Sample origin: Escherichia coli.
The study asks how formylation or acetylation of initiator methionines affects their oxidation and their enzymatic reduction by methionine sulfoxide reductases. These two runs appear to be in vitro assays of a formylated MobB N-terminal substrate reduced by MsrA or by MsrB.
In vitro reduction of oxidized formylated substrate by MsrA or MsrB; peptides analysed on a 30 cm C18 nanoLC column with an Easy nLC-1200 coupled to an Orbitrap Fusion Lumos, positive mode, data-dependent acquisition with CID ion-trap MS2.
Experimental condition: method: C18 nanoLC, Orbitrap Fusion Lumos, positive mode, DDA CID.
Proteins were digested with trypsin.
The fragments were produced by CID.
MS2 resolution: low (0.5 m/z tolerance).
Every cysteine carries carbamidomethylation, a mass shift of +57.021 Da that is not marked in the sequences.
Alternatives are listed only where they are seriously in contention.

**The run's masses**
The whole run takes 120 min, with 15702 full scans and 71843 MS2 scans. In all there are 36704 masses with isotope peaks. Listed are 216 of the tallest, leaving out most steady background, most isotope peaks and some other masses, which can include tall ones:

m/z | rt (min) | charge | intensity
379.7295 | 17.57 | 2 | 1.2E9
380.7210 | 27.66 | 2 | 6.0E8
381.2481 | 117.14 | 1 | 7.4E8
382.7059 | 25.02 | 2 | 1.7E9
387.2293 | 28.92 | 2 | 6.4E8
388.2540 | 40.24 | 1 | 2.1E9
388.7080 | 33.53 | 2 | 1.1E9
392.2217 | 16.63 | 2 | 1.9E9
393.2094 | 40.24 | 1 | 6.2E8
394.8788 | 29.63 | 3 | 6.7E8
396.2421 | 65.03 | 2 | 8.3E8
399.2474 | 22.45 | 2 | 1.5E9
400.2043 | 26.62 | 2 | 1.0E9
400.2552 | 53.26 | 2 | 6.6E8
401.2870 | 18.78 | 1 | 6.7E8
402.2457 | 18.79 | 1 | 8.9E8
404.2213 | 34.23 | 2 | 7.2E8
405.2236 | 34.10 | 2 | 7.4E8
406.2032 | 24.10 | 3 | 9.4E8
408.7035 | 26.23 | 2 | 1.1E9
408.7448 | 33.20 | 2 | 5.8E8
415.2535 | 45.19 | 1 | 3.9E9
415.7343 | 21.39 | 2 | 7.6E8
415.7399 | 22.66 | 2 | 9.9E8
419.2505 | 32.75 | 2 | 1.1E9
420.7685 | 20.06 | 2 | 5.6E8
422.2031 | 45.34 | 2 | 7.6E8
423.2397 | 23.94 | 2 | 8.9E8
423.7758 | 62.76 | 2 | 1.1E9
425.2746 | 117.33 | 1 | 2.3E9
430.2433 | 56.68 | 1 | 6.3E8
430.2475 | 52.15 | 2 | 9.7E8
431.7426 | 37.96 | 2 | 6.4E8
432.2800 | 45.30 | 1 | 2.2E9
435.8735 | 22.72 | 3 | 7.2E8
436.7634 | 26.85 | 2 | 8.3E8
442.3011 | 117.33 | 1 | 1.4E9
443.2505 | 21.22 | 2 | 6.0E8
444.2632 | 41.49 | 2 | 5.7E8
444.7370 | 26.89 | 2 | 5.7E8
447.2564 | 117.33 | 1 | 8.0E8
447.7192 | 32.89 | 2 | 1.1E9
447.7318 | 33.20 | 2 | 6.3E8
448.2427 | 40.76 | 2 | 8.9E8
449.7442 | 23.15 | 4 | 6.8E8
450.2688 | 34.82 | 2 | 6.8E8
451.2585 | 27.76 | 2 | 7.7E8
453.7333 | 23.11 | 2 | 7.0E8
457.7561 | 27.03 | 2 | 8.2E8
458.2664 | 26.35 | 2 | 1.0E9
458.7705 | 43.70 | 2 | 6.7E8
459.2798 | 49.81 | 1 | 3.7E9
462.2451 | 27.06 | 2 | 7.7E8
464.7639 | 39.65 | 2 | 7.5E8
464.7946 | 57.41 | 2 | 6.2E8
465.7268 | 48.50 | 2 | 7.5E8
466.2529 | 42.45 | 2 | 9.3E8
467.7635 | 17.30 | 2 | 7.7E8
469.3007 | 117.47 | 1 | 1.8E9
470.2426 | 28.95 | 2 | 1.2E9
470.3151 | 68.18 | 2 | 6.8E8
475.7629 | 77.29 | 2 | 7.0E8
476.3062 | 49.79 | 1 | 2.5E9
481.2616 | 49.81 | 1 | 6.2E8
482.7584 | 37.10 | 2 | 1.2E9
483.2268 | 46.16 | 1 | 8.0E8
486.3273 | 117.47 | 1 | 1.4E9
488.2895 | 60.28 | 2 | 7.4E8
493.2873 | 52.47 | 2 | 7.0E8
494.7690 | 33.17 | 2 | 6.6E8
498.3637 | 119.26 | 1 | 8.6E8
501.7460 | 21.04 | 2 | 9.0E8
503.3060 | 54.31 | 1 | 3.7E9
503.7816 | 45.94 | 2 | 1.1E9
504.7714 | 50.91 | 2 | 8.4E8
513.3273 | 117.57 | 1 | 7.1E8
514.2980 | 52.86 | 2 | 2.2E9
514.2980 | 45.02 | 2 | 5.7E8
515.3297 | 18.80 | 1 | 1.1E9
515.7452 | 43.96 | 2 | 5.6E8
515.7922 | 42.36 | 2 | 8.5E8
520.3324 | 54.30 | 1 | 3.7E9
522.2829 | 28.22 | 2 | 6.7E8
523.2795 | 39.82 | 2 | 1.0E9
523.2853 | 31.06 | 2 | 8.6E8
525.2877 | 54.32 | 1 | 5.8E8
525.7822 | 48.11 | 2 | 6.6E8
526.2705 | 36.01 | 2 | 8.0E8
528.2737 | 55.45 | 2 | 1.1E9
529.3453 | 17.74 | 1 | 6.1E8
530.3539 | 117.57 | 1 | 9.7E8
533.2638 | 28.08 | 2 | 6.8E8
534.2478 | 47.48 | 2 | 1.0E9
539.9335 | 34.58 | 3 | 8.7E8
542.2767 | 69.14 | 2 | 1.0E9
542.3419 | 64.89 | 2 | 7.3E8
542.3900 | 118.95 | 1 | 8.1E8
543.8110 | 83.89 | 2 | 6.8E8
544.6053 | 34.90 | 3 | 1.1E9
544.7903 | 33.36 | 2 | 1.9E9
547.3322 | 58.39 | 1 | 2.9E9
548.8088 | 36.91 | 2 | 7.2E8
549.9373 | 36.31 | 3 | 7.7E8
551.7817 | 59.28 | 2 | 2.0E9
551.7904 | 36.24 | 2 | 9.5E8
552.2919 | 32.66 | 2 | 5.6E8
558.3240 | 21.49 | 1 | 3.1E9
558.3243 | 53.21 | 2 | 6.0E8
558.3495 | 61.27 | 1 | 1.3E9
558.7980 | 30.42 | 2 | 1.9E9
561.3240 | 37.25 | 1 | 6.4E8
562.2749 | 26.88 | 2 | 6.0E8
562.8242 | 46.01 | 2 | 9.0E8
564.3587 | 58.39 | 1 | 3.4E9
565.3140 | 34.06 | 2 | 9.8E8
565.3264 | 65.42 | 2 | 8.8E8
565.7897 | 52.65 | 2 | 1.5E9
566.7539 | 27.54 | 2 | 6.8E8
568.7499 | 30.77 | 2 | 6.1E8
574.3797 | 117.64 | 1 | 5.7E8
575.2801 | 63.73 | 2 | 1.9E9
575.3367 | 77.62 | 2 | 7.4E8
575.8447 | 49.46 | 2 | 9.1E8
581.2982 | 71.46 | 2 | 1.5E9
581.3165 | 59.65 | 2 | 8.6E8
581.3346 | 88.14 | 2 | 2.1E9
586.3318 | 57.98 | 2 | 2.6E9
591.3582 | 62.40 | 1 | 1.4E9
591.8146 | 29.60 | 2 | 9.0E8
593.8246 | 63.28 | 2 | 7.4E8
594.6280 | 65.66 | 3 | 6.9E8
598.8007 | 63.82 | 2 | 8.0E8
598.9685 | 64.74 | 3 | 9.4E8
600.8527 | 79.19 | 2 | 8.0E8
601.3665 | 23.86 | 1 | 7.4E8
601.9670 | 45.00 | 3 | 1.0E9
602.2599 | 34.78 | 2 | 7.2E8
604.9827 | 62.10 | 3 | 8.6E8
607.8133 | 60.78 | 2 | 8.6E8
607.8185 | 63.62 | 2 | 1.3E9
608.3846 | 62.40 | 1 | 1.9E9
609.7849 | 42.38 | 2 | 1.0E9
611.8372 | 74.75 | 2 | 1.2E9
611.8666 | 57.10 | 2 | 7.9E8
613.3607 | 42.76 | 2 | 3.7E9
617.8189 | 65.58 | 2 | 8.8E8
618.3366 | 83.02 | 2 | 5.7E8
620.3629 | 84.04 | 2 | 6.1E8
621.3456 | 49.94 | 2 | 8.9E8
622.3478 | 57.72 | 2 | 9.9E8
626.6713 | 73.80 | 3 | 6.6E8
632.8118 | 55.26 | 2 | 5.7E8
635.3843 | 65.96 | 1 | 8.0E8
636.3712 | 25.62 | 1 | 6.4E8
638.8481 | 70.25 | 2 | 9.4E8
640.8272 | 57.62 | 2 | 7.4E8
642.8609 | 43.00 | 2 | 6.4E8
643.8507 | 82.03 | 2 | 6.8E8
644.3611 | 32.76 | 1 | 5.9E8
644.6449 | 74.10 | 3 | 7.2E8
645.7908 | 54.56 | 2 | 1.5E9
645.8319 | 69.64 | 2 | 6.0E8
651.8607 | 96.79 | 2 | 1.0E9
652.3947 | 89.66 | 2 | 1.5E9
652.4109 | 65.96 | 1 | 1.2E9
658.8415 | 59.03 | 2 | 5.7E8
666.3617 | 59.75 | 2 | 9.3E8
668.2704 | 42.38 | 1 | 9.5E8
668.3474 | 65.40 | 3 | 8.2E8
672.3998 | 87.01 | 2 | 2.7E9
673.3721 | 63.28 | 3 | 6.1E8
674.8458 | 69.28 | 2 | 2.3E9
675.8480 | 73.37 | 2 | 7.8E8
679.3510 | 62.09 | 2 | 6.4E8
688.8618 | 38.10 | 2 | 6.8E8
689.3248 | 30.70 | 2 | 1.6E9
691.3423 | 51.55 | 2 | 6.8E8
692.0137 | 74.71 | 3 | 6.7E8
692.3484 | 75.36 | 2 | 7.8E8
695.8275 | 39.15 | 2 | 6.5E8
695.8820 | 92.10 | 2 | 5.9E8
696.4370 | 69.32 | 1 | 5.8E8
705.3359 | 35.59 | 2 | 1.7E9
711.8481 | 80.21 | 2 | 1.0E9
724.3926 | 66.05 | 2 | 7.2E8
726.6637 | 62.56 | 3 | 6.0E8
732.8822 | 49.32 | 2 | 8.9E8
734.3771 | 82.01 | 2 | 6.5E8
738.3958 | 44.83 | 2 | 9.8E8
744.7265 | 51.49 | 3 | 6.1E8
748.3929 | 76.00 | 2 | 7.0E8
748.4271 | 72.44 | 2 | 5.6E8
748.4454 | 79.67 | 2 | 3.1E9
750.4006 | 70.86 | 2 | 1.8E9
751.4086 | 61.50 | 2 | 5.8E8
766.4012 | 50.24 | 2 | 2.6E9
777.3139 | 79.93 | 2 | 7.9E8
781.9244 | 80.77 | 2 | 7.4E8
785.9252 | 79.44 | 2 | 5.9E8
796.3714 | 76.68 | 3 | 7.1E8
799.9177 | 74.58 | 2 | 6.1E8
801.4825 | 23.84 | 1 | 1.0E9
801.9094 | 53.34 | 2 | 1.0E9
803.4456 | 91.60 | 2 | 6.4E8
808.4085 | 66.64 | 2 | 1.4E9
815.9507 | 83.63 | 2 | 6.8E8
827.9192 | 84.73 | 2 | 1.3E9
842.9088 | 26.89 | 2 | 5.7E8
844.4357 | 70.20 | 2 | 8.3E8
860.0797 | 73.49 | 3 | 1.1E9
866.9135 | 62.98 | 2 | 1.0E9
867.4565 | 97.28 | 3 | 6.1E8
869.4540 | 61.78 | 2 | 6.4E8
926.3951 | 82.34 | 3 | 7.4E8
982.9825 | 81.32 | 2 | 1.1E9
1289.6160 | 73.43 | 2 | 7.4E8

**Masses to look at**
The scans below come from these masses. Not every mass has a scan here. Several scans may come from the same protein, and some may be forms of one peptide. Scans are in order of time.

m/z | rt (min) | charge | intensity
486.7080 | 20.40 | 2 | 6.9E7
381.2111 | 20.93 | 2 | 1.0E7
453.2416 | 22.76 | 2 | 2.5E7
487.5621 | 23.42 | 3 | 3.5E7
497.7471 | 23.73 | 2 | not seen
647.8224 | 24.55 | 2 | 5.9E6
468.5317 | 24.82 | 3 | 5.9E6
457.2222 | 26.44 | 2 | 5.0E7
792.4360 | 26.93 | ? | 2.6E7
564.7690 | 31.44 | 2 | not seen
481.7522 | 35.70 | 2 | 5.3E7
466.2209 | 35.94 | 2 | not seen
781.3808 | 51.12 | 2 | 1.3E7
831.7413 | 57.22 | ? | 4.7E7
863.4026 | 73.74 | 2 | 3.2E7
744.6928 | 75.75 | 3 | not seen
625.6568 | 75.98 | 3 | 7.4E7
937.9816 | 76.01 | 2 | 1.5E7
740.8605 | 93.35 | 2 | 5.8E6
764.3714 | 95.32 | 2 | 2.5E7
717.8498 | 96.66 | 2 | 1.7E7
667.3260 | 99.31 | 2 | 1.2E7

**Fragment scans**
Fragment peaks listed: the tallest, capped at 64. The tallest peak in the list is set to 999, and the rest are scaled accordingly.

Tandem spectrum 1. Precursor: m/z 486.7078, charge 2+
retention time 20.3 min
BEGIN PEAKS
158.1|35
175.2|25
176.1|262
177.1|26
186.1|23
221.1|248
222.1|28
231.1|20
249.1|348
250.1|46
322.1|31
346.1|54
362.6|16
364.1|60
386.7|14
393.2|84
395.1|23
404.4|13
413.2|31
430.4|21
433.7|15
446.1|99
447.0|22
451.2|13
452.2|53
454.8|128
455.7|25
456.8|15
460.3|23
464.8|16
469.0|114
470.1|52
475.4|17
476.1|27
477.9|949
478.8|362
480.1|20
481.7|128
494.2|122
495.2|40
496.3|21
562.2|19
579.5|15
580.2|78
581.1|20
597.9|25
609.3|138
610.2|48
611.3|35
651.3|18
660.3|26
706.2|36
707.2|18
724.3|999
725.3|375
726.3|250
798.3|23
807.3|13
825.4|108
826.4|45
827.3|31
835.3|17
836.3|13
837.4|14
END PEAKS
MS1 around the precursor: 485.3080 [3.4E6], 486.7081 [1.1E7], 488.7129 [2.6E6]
Possible sequences: {"FTDDTAM(ox)R": "confident"}
Interpreted peaks:
y1-NH3	158.1
y1	175.2
a2	221.1
b2	249.1
y2	322.1
b3-H2O	346.1
b3	364.1
y3	393.2
y7++	413.2
p-H2O++	477.9
y4	494.2
y4 iso1	495.2
b5	580.2
b5 iso1	581.1
y5	609.3
y5 iso1	610.2
b6	651.3
y6-H2O	706.2
y6	724.3
y6 iso1	725.3
b7	798.3
y7	825.4
y7 iso1	826.4

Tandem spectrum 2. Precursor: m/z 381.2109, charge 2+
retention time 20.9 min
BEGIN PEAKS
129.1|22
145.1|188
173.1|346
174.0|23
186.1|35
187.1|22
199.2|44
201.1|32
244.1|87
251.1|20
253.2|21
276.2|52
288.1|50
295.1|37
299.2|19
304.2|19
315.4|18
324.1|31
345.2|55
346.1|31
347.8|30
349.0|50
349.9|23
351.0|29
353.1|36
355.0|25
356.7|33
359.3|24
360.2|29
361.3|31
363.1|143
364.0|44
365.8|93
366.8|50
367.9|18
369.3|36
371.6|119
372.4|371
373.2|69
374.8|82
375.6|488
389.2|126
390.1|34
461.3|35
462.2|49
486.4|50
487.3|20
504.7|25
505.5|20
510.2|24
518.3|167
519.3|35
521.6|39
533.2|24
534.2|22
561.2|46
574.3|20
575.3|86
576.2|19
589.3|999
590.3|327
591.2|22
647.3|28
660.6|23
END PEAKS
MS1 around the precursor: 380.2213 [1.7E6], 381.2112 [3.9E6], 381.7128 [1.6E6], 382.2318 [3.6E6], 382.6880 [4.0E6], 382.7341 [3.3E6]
Possible sequences: {"TAAELTR": "confident"}
Interpreted peaks:
a2	145.1
b2	173.1
b3	244.1
y2	276.2
a4	345.2
p-H2O++	372.4
y3	389.2
y3 iso1	390.1
b5	486.4
b5 iso1	487.3
y4	518.3
y4 iso1	519.3
y5	589.3
y5 iso1	590.3

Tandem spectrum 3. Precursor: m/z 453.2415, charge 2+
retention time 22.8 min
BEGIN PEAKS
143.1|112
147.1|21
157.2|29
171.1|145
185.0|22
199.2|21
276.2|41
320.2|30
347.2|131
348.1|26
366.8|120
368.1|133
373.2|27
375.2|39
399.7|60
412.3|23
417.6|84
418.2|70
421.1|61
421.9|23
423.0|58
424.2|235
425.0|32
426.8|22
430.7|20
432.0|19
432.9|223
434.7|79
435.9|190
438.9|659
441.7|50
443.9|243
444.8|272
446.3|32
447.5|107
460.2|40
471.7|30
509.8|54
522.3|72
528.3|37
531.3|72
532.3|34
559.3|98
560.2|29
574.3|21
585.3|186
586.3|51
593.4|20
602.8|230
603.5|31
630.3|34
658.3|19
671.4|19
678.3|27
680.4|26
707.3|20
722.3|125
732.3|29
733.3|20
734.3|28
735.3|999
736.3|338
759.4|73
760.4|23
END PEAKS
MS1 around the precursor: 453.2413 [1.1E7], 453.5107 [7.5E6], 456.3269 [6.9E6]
Possible sequences: {"AVGM(ox)AIAEK": "confident"}
Interpreted peaks:
a2	143.1
y1	147.1
b2	171.1
y2	276.2
y3	347.2
y7++	368.1
b4	375.2
b5	446.3
y4	460.2
b6	559.3
b6 iso1	560.2
b7	630.3
y6	678.3
y7	735.3
y7 iso1	736.3
b8	759.4
b8 iso1	760.4

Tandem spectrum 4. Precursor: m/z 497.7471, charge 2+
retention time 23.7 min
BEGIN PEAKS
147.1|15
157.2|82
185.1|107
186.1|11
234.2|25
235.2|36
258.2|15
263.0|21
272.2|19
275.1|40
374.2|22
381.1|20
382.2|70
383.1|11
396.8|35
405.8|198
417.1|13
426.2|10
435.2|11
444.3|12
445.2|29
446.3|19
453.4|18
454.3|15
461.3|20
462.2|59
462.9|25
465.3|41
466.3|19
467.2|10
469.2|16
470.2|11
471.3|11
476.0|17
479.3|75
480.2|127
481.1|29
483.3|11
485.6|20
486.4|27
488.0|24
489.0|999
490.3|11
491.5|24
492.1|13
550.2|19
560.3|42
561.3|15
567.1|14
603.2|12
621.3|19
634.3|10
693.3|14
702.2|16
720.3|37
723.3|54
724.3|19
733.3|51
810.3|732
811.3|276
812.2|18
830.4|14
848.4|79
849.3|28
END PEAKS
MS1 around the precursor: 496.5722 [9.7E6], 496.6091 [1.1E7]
Possible sequences: {"ALSM(diox)DAVQK": "fairly confident"}
Interpreted peaks:
a2	157.2
b2	185.1
y2	275.1
y3	374.2
y7++	405.8
y4	445.2
y8++	462.2
p-H2O++	489.0
y5	560.3
y5 iso1	561.3
b7	720.3
y6	723.3
y6 iso1	724.3
y7	810.3
y7 iso1	811.3
b8	848.4
b8 iso1	849.3

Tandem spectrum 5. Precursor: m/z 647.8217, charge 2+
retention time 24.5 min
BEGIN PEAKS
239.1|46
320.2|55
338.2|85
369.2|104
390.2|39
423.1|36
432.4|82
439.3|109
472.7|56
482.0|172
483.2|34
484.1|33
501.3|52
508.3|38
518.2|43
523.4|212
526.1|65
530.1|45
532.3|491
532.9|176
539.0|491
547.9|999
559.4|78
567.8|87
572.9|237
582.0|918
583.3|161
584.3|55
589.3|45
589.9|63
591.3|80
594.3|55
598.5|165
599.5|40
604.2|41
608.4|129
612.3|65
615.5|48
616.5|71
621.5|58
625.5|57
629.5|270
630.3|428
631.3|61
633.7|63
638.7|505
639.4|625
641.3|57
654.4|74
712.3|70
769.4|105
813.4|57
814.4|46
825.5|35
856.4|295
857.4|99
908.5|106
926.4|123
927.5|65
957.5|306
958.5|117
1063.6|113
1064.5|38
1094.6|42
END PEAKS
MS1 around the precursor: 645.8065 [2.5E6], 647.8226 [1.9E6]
Possible sequences: {"VTHTSDATLHVN": "confident"}
Interpreted peaks:
b3-H2O	320.2
b3	338.2
y3	369.2
b4	439.3
b5-H2O	508.3
b10++	532.3
y10-H2O++	539.0
y10++	547.9
b11++	582.0
y5	583.3
y5 iso1	584.3
y11++	598.5
p-H2O++	638.7
b6	641.3
y6	654.4
b7	712.3
y7	769.4
b8	813.4
y8	856.4
y8 iso1	857.4
b9-H2O	908.5
b9	926.4
b9 iso1	927.5
y9	957.5
y9 iso1	958.5
b10	1063.6
b10 iso1	1064.5
y10	1094.6

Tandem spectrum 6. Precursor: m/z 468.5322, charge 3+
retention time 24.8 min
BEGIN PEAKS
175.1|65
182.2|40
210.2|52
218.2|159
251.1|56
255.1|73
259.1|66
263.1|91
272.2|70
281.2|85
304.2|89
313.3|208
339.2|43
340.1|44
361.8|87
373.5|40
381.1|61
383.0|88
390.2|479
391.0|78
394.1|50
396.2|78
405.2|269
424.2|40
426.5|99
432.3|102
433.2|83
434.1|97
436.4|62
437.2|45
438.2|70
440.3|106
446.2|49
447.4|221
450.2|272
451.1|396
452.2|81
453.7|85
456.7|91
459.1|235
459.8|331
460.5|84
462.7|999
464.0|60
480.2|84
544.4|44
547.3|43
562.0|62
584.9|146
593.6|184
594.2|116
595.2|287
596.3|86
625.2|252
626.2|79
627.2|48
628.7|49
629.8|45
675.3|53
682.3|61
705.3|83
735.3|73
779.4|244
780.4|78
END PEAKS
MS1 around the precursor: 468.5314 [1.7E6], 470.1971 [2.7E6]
Possible sequences: {"M(diox)KGEM(ox)PSDFDAK": "fairly confident"}
Interpreted peaks:
y2	218.2
b5++	313.3
b6++	361.8
y7++	390.2
b7++	405.2
a4	450.2
b8-H2O++	453.7
y4	480.2
b10-H2O++	584.9
b10++	593.6
y5	595.2
y5 iso1	596.3
b5	625.2
b5 iso1	626.2
y6	682.3
y7	779.4
y7 iso1	780.4

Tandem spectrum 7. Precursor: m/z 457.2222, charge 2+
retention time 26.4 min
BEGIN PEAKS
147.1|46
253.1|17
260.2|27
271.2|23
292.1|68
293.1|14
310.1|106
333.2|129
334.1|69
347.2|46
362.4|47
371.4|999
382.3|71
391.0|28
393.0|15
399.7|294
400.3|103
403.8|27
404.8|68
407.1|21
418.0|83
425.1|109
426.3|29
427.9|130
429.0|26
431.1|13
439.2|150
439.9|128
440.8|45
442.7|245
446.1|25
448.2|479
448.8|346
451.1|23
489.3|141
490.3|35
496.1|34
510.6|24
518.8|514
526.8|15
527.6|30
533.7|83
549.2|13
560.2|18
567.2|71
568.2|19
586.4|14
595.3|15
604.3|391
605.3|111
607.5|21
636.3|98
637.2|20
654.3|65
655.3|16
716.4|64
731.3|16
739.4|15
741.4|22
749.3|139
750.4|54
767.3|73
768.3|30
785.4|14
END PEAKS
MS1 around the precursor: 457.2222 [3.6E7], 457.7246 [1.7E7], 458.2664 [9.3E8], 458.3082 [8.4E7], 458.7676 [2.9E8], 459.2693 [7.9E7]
Possible sequences: {"DGHDAASIK": "confident"}
Interpreted peaks:
y1	147.1
y2	260.2
b3-H2O	292.1
b3	310.1
y3	347.2
y7++	371.4
y8++	399.7
b4-H2O	407.1
b4	425.1
b4 iso1	426.3
p-H2O++	448.2
y5	489.3
y5 iso1	490.3
b5	496.1
b6-H2O	549.2
b6	567.2
b6 iso1	568.2
y6	604.3
y6 iso1	605.3
b7-H2O	636.3
b7-H2O iso1	637.2
b7	654.3
b7 iso1	655.3
y7	741.4
b8-H2O	749.3
b8-H2O iso1	750.4
b8	767.3
b8 iso1	768.3

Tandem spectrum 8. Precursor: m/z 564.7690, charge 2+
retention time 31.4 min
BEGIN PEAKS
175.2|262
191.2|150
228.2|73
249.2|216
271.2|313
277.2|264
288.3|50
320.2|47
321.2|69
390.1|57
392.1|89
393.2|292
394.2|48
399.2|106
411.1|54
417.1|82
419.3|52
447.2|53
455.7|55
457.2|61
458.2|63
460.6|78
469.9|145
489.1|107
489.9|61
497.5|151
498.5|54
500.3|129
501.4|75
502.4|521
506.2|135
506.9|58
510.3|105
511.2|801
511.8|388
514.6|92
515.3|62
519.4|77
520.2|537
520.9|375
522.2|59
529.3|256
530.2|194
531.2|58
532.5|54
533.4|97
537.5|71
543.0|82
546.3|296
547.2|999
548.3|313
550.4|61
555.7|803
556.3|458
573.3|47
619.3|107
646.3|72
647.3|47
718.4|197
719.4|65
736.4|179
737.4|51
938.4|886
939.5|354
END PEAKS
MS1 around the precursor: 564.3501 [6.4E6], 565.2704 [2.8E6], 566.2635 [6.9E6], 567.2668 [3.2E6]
Possible sequences: {"TPGHPEVGYTA": "confident"}
Interpreted peaks:
y2	191.2
a3	228.2
b4	393.2
y4	411.1
b9++	469.9
y5	510.3
b10++	520.2
p-H2O++	555.7
b6	619.3
b7	718.4
b7 iso1	719.4
y7	736.4
y7 iso1	737.4
b9	938.4
b9 iso1	939.5

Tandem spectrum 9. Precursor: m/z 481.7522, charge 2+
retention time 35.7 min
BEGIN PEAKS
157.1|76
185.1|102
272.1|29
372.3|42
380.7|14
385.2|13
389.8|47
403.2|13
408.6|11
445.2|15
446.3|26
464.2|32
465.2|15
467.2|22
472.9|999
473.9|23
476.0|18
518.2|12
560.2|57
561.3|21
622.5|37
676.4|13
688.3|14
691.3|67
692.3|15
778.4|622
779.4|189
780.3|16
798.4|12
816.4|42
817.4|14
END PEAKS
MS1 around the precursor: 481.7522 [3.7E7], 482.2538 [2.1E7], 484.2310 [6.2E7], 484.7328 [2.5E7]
Against scan 4, this peptide measures about 31.99 Da lighter. Shared peaks include scan 4's b2 and y5. Shifted by that mass, divided by the ion's charge: scan 4's b7 to 688.3, b8 to 816.4, y6 to 691.3, y7 to 778.4, y7++ to 389.8.
Possible sequences: {"ALSMDAVQK": "confident"}
Interpreted peaks:
a2	157.1
b2	185.1
b3	272.1
b4-H2O	385.2
y7++	389.8
b4	403.2
y8++	446.3
p-H2O++	472.9
b5	518.2
y5	560.2
b7	688.3
y6	691.3
y6 iso1	692.3
y7	778.4
y7 iso1	779.4
b8-H2O	798.4
b8	816.4
b8 iso1	817.4

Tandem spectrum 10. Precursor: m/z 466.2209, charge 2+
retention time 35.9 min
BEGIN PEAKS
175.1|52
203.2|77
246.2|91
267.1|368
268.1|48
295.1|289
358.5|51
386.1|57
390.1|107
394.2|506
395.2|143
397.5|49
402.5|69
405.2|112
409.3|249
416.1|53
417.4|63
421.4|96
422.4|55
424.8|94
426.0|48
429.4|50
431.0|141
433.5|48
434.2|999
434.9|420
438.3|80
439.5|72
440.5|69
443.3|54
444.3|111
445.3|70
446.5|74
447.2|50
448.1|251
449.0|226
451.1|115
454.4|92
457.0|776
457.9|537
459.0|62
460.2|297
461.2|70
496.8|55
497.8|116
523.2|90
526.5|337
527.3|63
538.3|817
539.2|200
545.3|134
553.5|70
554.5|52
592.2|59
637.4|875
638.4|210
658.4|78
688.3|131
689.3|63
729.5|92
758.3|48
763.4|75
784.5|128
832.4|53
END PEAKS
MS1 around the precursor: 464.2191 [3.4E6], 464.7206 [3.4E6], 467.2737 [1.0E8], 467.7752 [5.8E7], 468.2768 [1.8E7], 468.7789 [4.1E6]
Possible sequences: {"M(ox)FVEYAR": "confident"}
Interpreted peaks:
y1	175.1
y2	246.2
a2	267.1
b2	295.1
b3	394.2
b3 iso1	395.2
y3	409.3
p-H2O++	457.0
b4	523.2
y4	538.3
y4 iso1	539.2
y5	637.4
y5 iso1	638.4
a5	658.4
y6	784.5

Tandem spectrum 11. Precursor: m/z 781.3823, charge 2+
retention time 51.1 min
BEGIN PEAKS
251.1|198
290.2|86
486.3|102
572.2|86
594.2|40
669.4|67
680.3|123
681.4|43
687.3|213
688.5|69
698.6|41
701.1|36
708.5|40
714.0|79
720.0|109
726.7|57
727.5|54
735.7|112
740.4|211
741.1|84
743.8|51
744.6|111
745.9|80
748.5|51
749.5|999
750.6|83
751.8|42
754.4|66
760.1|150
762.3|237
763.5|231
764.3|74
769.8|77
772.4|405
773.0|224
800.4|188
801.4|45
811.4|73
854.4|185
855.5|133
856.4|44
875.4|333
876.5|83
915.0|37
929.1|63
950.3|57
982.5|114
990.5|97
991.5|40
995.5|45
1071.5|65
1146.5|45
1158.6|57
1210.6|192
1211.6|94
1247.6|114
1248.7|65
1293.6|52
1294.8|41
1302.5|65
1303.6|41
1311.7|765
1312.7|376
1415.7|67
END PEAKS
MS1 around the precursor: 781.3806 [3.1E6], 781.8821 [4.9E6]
Possible sequences: {"HLTGYDLPM(ox)EELK": "confident"}
Interpreted peaks:
b2	251.1
b5	572.2
b6-H2O	669.4
b6	687.3
b6 iso1	688.5
y6	762.3
p-H2O++	772.4
b7	800.4
b7 iso1	801.4
y7	875.4
y7 iso1	876.5
y8	990.5
y8 iso1	991.5
y10	1210.6
y10 iso1	1211.6
y11-H2O	1293.6
y11-H2O iso1	1294.8
b11	1302.5
b11 iso1	1303.6
y11	1311.7
y11 iso1	1312.7
b12	1415.7

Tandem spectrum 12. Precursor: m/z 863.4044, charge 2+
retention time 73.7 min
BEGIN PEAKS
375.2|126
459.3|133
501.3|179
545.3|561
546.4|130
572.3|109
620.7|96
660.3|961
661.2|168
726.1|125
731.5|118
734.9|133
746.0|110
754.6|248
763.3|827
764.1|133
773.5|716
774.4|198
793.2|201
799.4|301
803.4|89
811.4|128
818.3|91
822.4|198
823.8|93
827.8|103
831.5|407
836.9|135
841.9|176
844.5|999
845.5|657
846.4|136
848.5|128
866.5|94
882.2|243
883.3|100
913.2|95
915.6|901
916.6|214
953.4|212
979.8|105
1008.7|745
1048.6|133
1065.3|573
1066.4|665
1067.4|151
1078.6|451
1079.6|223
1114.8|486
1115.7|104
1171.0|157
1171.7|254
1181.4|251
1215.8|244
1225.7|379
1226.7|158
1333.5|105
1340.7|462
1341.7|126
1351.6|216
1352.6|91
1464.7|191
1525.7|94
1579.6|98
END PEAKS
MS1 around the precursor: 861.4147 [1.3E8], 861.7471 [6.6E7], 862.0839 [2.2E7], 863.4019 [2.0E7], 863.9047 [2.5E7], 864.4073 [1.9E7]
Possible sequences: {"AEGQDM(ox)YAAIDGLIDK": "confident"}
Interpreted peaks:
y3	375.2
b5	501.3
y5	545.3
y5 iso1	546.4
y6	660.3
y6 iso1	661.2
y13++	734.9
y14++	763.3
y7	773.5
y7 iso1	774.4
b7-H2O	793.2
b7	811.4
y15++	827.8
y8	844.5
y8 iso1	845.5
b8	882.2
b8 iso1	883.3
y9	915.6
y9 iso1	916.6
b9	953.4
b10	1066.4
b10 iso1	1067.4
y10	1078.6
y10 iso1	1079.6
b11	1181.4
y11	1225.7
y11 iso1	1226.7
b13-H2O	1333.5
y12	1340.7
y12 iso1	1341.7
b13	1351.6
b13 iso1	1352.6
b14	1464.7
y14	1525.7
b15	1579.6

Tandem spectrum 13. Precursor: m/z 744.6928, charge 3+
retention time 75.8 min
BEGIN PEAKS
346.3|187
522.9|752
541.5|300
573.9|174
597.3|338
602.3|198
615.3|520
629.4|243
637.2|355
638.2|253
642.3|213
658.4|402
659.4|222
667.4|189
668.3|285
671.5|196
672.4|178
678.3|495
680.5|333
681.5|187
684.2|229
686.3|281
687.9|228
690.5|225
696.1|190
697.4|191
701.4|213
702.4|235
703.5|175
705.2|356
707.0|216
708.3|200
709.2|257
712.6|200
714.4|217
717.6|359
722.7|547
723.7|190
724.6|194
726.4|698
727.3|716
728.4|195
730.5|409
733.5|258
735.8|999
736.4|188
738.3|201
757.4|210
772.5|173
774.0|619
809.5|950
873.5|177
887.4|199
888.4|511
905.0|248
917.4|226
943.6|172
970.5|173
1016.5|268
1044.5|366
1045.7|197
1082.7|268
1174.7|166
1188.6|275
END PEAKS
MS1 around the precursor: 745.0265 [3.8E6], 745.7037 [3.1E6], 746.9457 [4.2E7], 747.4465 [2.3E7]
Possible sequences: {"SVDEAIAACGDVPEIM(ox)VIGGGR": "fairly confident"}
Interpreted peaks:
y4	346.3
y10++	522.9
b6	615.3
y13++	658.4
b7-H2O	668.3
b7	686.3
y7	705.2
y14++	738.3
b8	757.4
y15++	774.0
y16++	809.5
b17++	887.4
b9	917.4
y10	1044.5
b12	1188.6

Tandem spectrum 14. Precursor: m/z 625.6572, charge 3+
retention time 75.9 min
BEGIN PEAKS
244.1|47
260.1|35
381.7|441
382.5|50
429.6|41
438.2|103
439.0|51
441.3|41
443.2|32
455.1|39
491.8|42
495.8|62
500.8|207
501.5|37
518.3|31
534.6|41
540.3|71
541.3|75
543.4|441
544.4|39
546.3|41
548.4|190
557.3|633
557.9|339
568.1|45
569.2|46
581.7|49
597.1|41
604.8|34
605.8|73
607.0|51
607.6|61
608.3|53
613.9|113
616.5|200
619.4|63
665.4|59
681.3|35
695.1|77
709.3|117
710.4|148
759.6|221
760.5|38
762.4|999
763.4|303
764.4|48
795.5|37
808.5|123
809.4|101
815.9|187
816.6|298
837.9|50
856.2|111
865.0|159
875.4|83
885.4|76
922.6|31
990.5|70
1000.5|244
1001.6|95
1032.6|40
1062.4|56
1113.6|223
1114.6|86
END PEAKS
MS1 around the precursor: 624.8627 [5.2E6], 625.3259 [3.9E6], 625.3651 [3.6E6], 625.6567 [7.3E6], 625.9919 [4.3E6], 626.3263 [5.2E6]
Compared with scan 11, this peptide measures about 313.20 Da heavier. Shared peaks include that scan's y6, y7 and y8. Shifted by that mass: that scan's b5 to 885.4 (b8 here), b6 to 1000.5 (b9 here), b7 to 1113.6 (b10 here).
Possible sequences: {"SLLHLTGYDLPM(ox)EELK": "confident"}
Interpreted peaks:
y2	260.1
y6++	381.7
y7++	438.2
b8++	443.2
y8++	495.8
b9++	500.8
y4	518.3
b5-H2O	546.3
b10-H2O++	548.4
b10++	557.3
y6	762.4
y6 iso1	763.4
b14++	808.5
y14++	837.9
b15-H2O++	856.2
b15++	865.0
y7	875.4
b8	885.4
y8	990.5
b9	1000.5
b9 iso1	1001.6
b10	1113.6
b10 iso1	1114.6

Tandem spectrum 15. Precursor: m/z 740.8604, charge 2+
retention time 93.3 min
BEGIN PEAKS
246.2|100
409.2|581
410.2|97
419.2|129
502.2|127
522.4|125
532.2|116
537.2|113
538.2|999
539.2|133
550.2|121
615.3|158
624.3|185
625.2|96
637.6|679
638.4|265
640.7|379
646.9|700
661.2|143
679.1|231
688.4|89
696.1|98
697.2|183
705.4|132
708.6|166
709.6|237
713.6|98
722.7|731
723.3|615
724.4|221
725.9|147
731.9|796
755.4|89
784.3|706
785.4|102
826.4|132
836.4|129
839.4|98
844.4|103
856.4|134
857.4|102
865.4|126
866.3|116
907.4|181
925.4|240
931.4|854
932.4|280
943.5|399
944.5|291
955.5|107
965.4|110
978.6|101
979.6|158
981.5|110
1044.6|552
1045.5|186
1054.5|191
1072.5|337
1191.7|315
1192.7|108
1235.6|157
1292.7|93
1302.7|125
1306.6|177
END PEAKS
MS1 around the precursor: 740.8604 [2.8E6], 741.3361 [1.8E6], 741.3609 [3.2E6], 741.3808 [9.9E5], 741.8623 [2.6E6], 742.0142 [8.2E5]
Against scan 10, this peptide measures about 549.28 Da heavier. Recurring here: scan 10's y2, y3, y4, y5 and y6. Moved by the same mass: scan 10's b2 to 844.4 (b7 here), b3 to 943.5 (b8 here), b4 to 1072.5 (b9 here).
Possible sequences: {"TSTFLM(ox)FVEYAR": "confident"}
Interpreted peaks:
y2	246.2
y3	409.2
y3 iso1	410.2
b4-H2O	419.2
b5-H2O	532.2
y4	538.2
y4 iso1	539.2
b5	550.2
y5	637.6
y10++	646.9
b6	697.2
p-H2O++	731.9
y6	784.3
y6 iso1	785.4
b7-H2O	826.4
b7	844.4
b8-H2O	925.4
y7	931.4
y7 iso1	932.4
b8	943.5
b8 iso1	944.5
y8	1044.6
y8 iso1	1045.5
b9-H2O	1054.5
b9	1072.5
y9	1191.7
y9 iso1	1192.7
b10	1235.6
y10	1292.7
b11	1306.6

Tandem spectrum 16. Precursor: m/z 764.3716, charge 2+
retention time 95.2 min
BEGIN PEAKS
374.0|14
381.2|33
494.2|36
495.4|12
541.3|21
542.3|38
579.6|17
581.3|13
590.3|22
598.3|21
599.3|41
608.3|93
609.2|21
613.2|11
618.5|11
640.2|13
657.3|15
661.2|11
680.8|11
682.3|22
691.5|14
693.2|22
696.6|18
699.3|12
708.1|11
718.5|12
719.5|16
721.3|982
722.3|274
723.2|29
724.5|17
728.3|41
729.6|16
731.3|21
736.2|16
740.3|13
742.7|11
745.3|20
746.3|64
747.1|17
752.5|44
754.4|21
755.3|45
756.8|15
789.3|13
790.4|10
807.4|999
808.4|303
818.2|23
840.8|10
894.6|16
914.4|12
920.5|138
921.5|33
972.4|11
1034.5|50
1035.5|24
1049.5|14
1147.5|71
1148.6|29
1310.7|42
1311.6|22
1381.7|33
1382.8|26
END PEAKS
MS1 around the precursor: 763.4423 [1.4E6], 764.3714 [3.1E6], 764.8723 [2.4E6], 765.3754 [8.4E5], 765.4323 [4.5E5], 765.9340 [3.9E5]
Possible sequences: {"YAPFEIPSEIYAQ": "confident"}
Interpreted peaks:
y3	381.2
y4	494.2
y4 iso1	495.4
b5-H2O	590.3
b5	608.3
b5 iso1	609.2
b6	721.3
b6 iso1	722.3
p-H2O++	755.3
y7	807.4
y7 iso1	808.4
y8	920.5
y8 iso1	921.5
b9	1034.5
b9 iso1	1035.5
b10	1147.5
b10 iso1	1148.6
b11	1310.7
b11 iso1	1311.6
b12	1381.7
b12 iso1	1382.8

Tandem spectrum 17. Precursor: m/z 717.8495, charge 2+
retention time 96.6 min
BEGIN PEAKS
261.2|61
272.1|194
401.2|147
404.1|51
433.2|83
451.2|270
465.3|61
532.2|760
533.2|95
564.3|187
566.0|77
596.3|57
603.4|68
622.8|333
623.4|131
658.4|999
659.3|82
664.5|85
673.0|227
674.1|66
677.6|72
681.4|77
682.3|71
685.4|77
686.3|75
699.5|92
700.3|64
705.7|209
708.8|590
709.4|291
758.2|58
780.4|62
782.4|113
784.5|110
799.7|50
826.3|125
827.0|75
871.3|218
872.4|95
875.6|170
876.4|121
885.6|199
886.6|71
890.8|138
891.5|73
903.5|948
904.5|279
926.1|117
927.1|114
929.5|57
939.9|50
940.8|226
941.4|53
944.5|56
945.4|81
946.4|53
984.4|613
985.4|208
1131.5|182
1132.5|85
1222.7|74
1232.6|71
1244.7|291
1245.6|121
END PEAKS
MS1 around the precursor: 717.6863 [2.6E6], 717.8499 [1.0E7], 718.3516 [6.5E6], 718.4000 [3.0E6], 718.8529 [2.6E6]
Possible sequences: {"DCAGQPELIFIAT": "confident"}
Interpreted peaks:
b4	404.1
y4-H2O	433.2
y4	451.2
b5	532.2
b5 iso1	533.2
y5	564.3
y6	677.6
p-H2O++	708.8
b7	758.2
b8	871.3
b8 iso1	872.4
y8-H2O	885.6
y8-H2O iso1	886.6
y8	903.5
y8 iso1	904.5
b9	984.4
b9 iso1	985.4
b10	1131.5
b10 iso1	1132.5
b11	1244.7
b11 iso1	1245.6

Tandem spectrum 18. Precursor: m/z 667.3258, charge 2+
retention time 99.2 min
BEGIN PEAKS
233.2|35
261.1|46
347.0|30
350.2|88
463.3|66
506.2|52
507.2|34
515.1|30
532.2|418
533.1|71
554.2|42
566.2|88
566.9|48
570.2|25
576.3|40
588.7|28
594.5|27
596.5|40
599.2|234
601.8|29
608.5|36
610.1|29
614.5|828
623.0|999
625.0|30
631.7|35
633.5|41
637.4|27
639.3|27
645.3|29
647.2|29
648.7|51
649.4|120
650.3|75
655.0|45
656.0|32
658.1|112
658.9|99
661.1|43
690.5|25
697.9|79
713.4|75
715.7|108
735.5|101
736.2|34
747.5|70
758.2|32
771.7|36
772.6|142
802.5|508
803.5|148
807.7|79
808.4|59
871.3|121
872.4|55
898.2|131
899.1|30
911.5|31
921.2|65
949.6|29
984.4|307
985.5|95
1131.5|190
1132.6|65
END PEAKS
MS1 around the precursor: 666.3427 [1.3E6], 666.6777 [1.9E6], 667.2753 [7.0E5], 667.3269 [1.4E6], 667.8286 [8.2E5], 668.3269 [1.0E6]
Against scan 17, the neutral mass is about 101.05 Da lighter. Shared peaks include scan 17's b5, b7, b8, b9 and b10. Shifted by that mass: scan 17's y4 to 350.2 (y3 here), y5 to 463.3 (y4 here), y6 to 576.3 (y5 here), y8 to 802.5 (y7 here).
Possible sequences: {"DCAGQPELIFIA": "confident"}
Interpreted peaks:
b3	347.0
y3	350.2
y4	463.3
b5-NH3	515.1
b5	532.2
b5 iso1	533.1
y5	576.3
p-H2O++	658.1
b7	758.2
y7	802.5
y7 iso1	803.5
b8	871.3
b8 iso1	872.4
b9	984.4
b9 iso1	985.5
b10	1131.5
b10 iso1	1132.6

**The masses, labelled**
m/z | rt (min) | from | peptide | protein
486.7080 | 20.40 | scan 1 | FTDDTAM(ox)R | tktA
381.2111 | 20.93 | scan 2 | TAAELTR | rdgB
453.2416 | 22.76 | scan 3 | AVGM(ox)AIAEK | tktA
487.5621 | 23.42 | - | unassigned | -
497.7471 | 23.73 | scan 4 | ALSM(diox)DAVQK | tktA (or a close relative)
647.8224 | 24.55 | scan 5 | VTHTSDATLHVN | hpf
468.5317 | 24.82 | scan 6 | M(diox)KGEM(ox)PSDFDAK | tktA
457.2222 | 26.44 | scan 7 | DGHDAASIK | tktA
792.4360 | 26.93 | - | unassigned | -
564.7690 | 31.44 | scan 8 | TPGHPEVGYTA | tktA
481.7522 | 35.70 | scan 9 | ALSMDAVQK | tktA (or a close relative)
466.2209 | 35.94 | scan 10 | M(ox)FVEYAR | tktA (or a close relative)
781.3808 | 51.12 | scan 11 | HLTGYDLPM(ox)EELK | tktA
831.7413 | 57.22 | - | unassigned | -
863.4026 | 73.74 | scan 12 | AEGQDM(ox)YAAIDGLIDK | hpf
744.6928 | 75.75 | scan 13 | SVDEAIAACGDVPEIM(ox)VIGGGR | folA
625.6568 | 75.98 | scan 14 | SLLHLTGYDLPM(ox)EELK | tktA
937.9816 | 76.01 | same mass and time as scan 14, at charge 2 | SLLHLTGYDLPM(ox)EELK | tktA
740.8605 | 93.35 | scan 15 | TSTFLM(ox)FVEYAR | tktA
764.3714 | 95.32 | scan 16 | YAPFEIPSEIYAQ | tktA
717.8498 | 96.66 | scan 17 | DCAGQPELIFIAT | tktA
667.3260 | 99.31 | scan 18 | DCAGQPELIFIA | tktA

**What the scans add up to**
- Scans 1, 3, 4, 6, 7, 8, 9, 10, 11, 14, 15, 16, 17 and 18: 13 peptides of Transketolase 1 (tktA, P27302). These scans cover residues 13-21, 73-88, 97-107, 123-131, 197-204, 217-225, 281-293, 329-340, 431-442 and 545-557 of its 663 residues. 2 of the peptides could also come from a close relative.
- Scans 5 and 12: 2 peptides of Ribosome hibernation promoting factor (hpf, P0AFX2). These scans cover residues 46-57 and 65-80 of its 95 residues.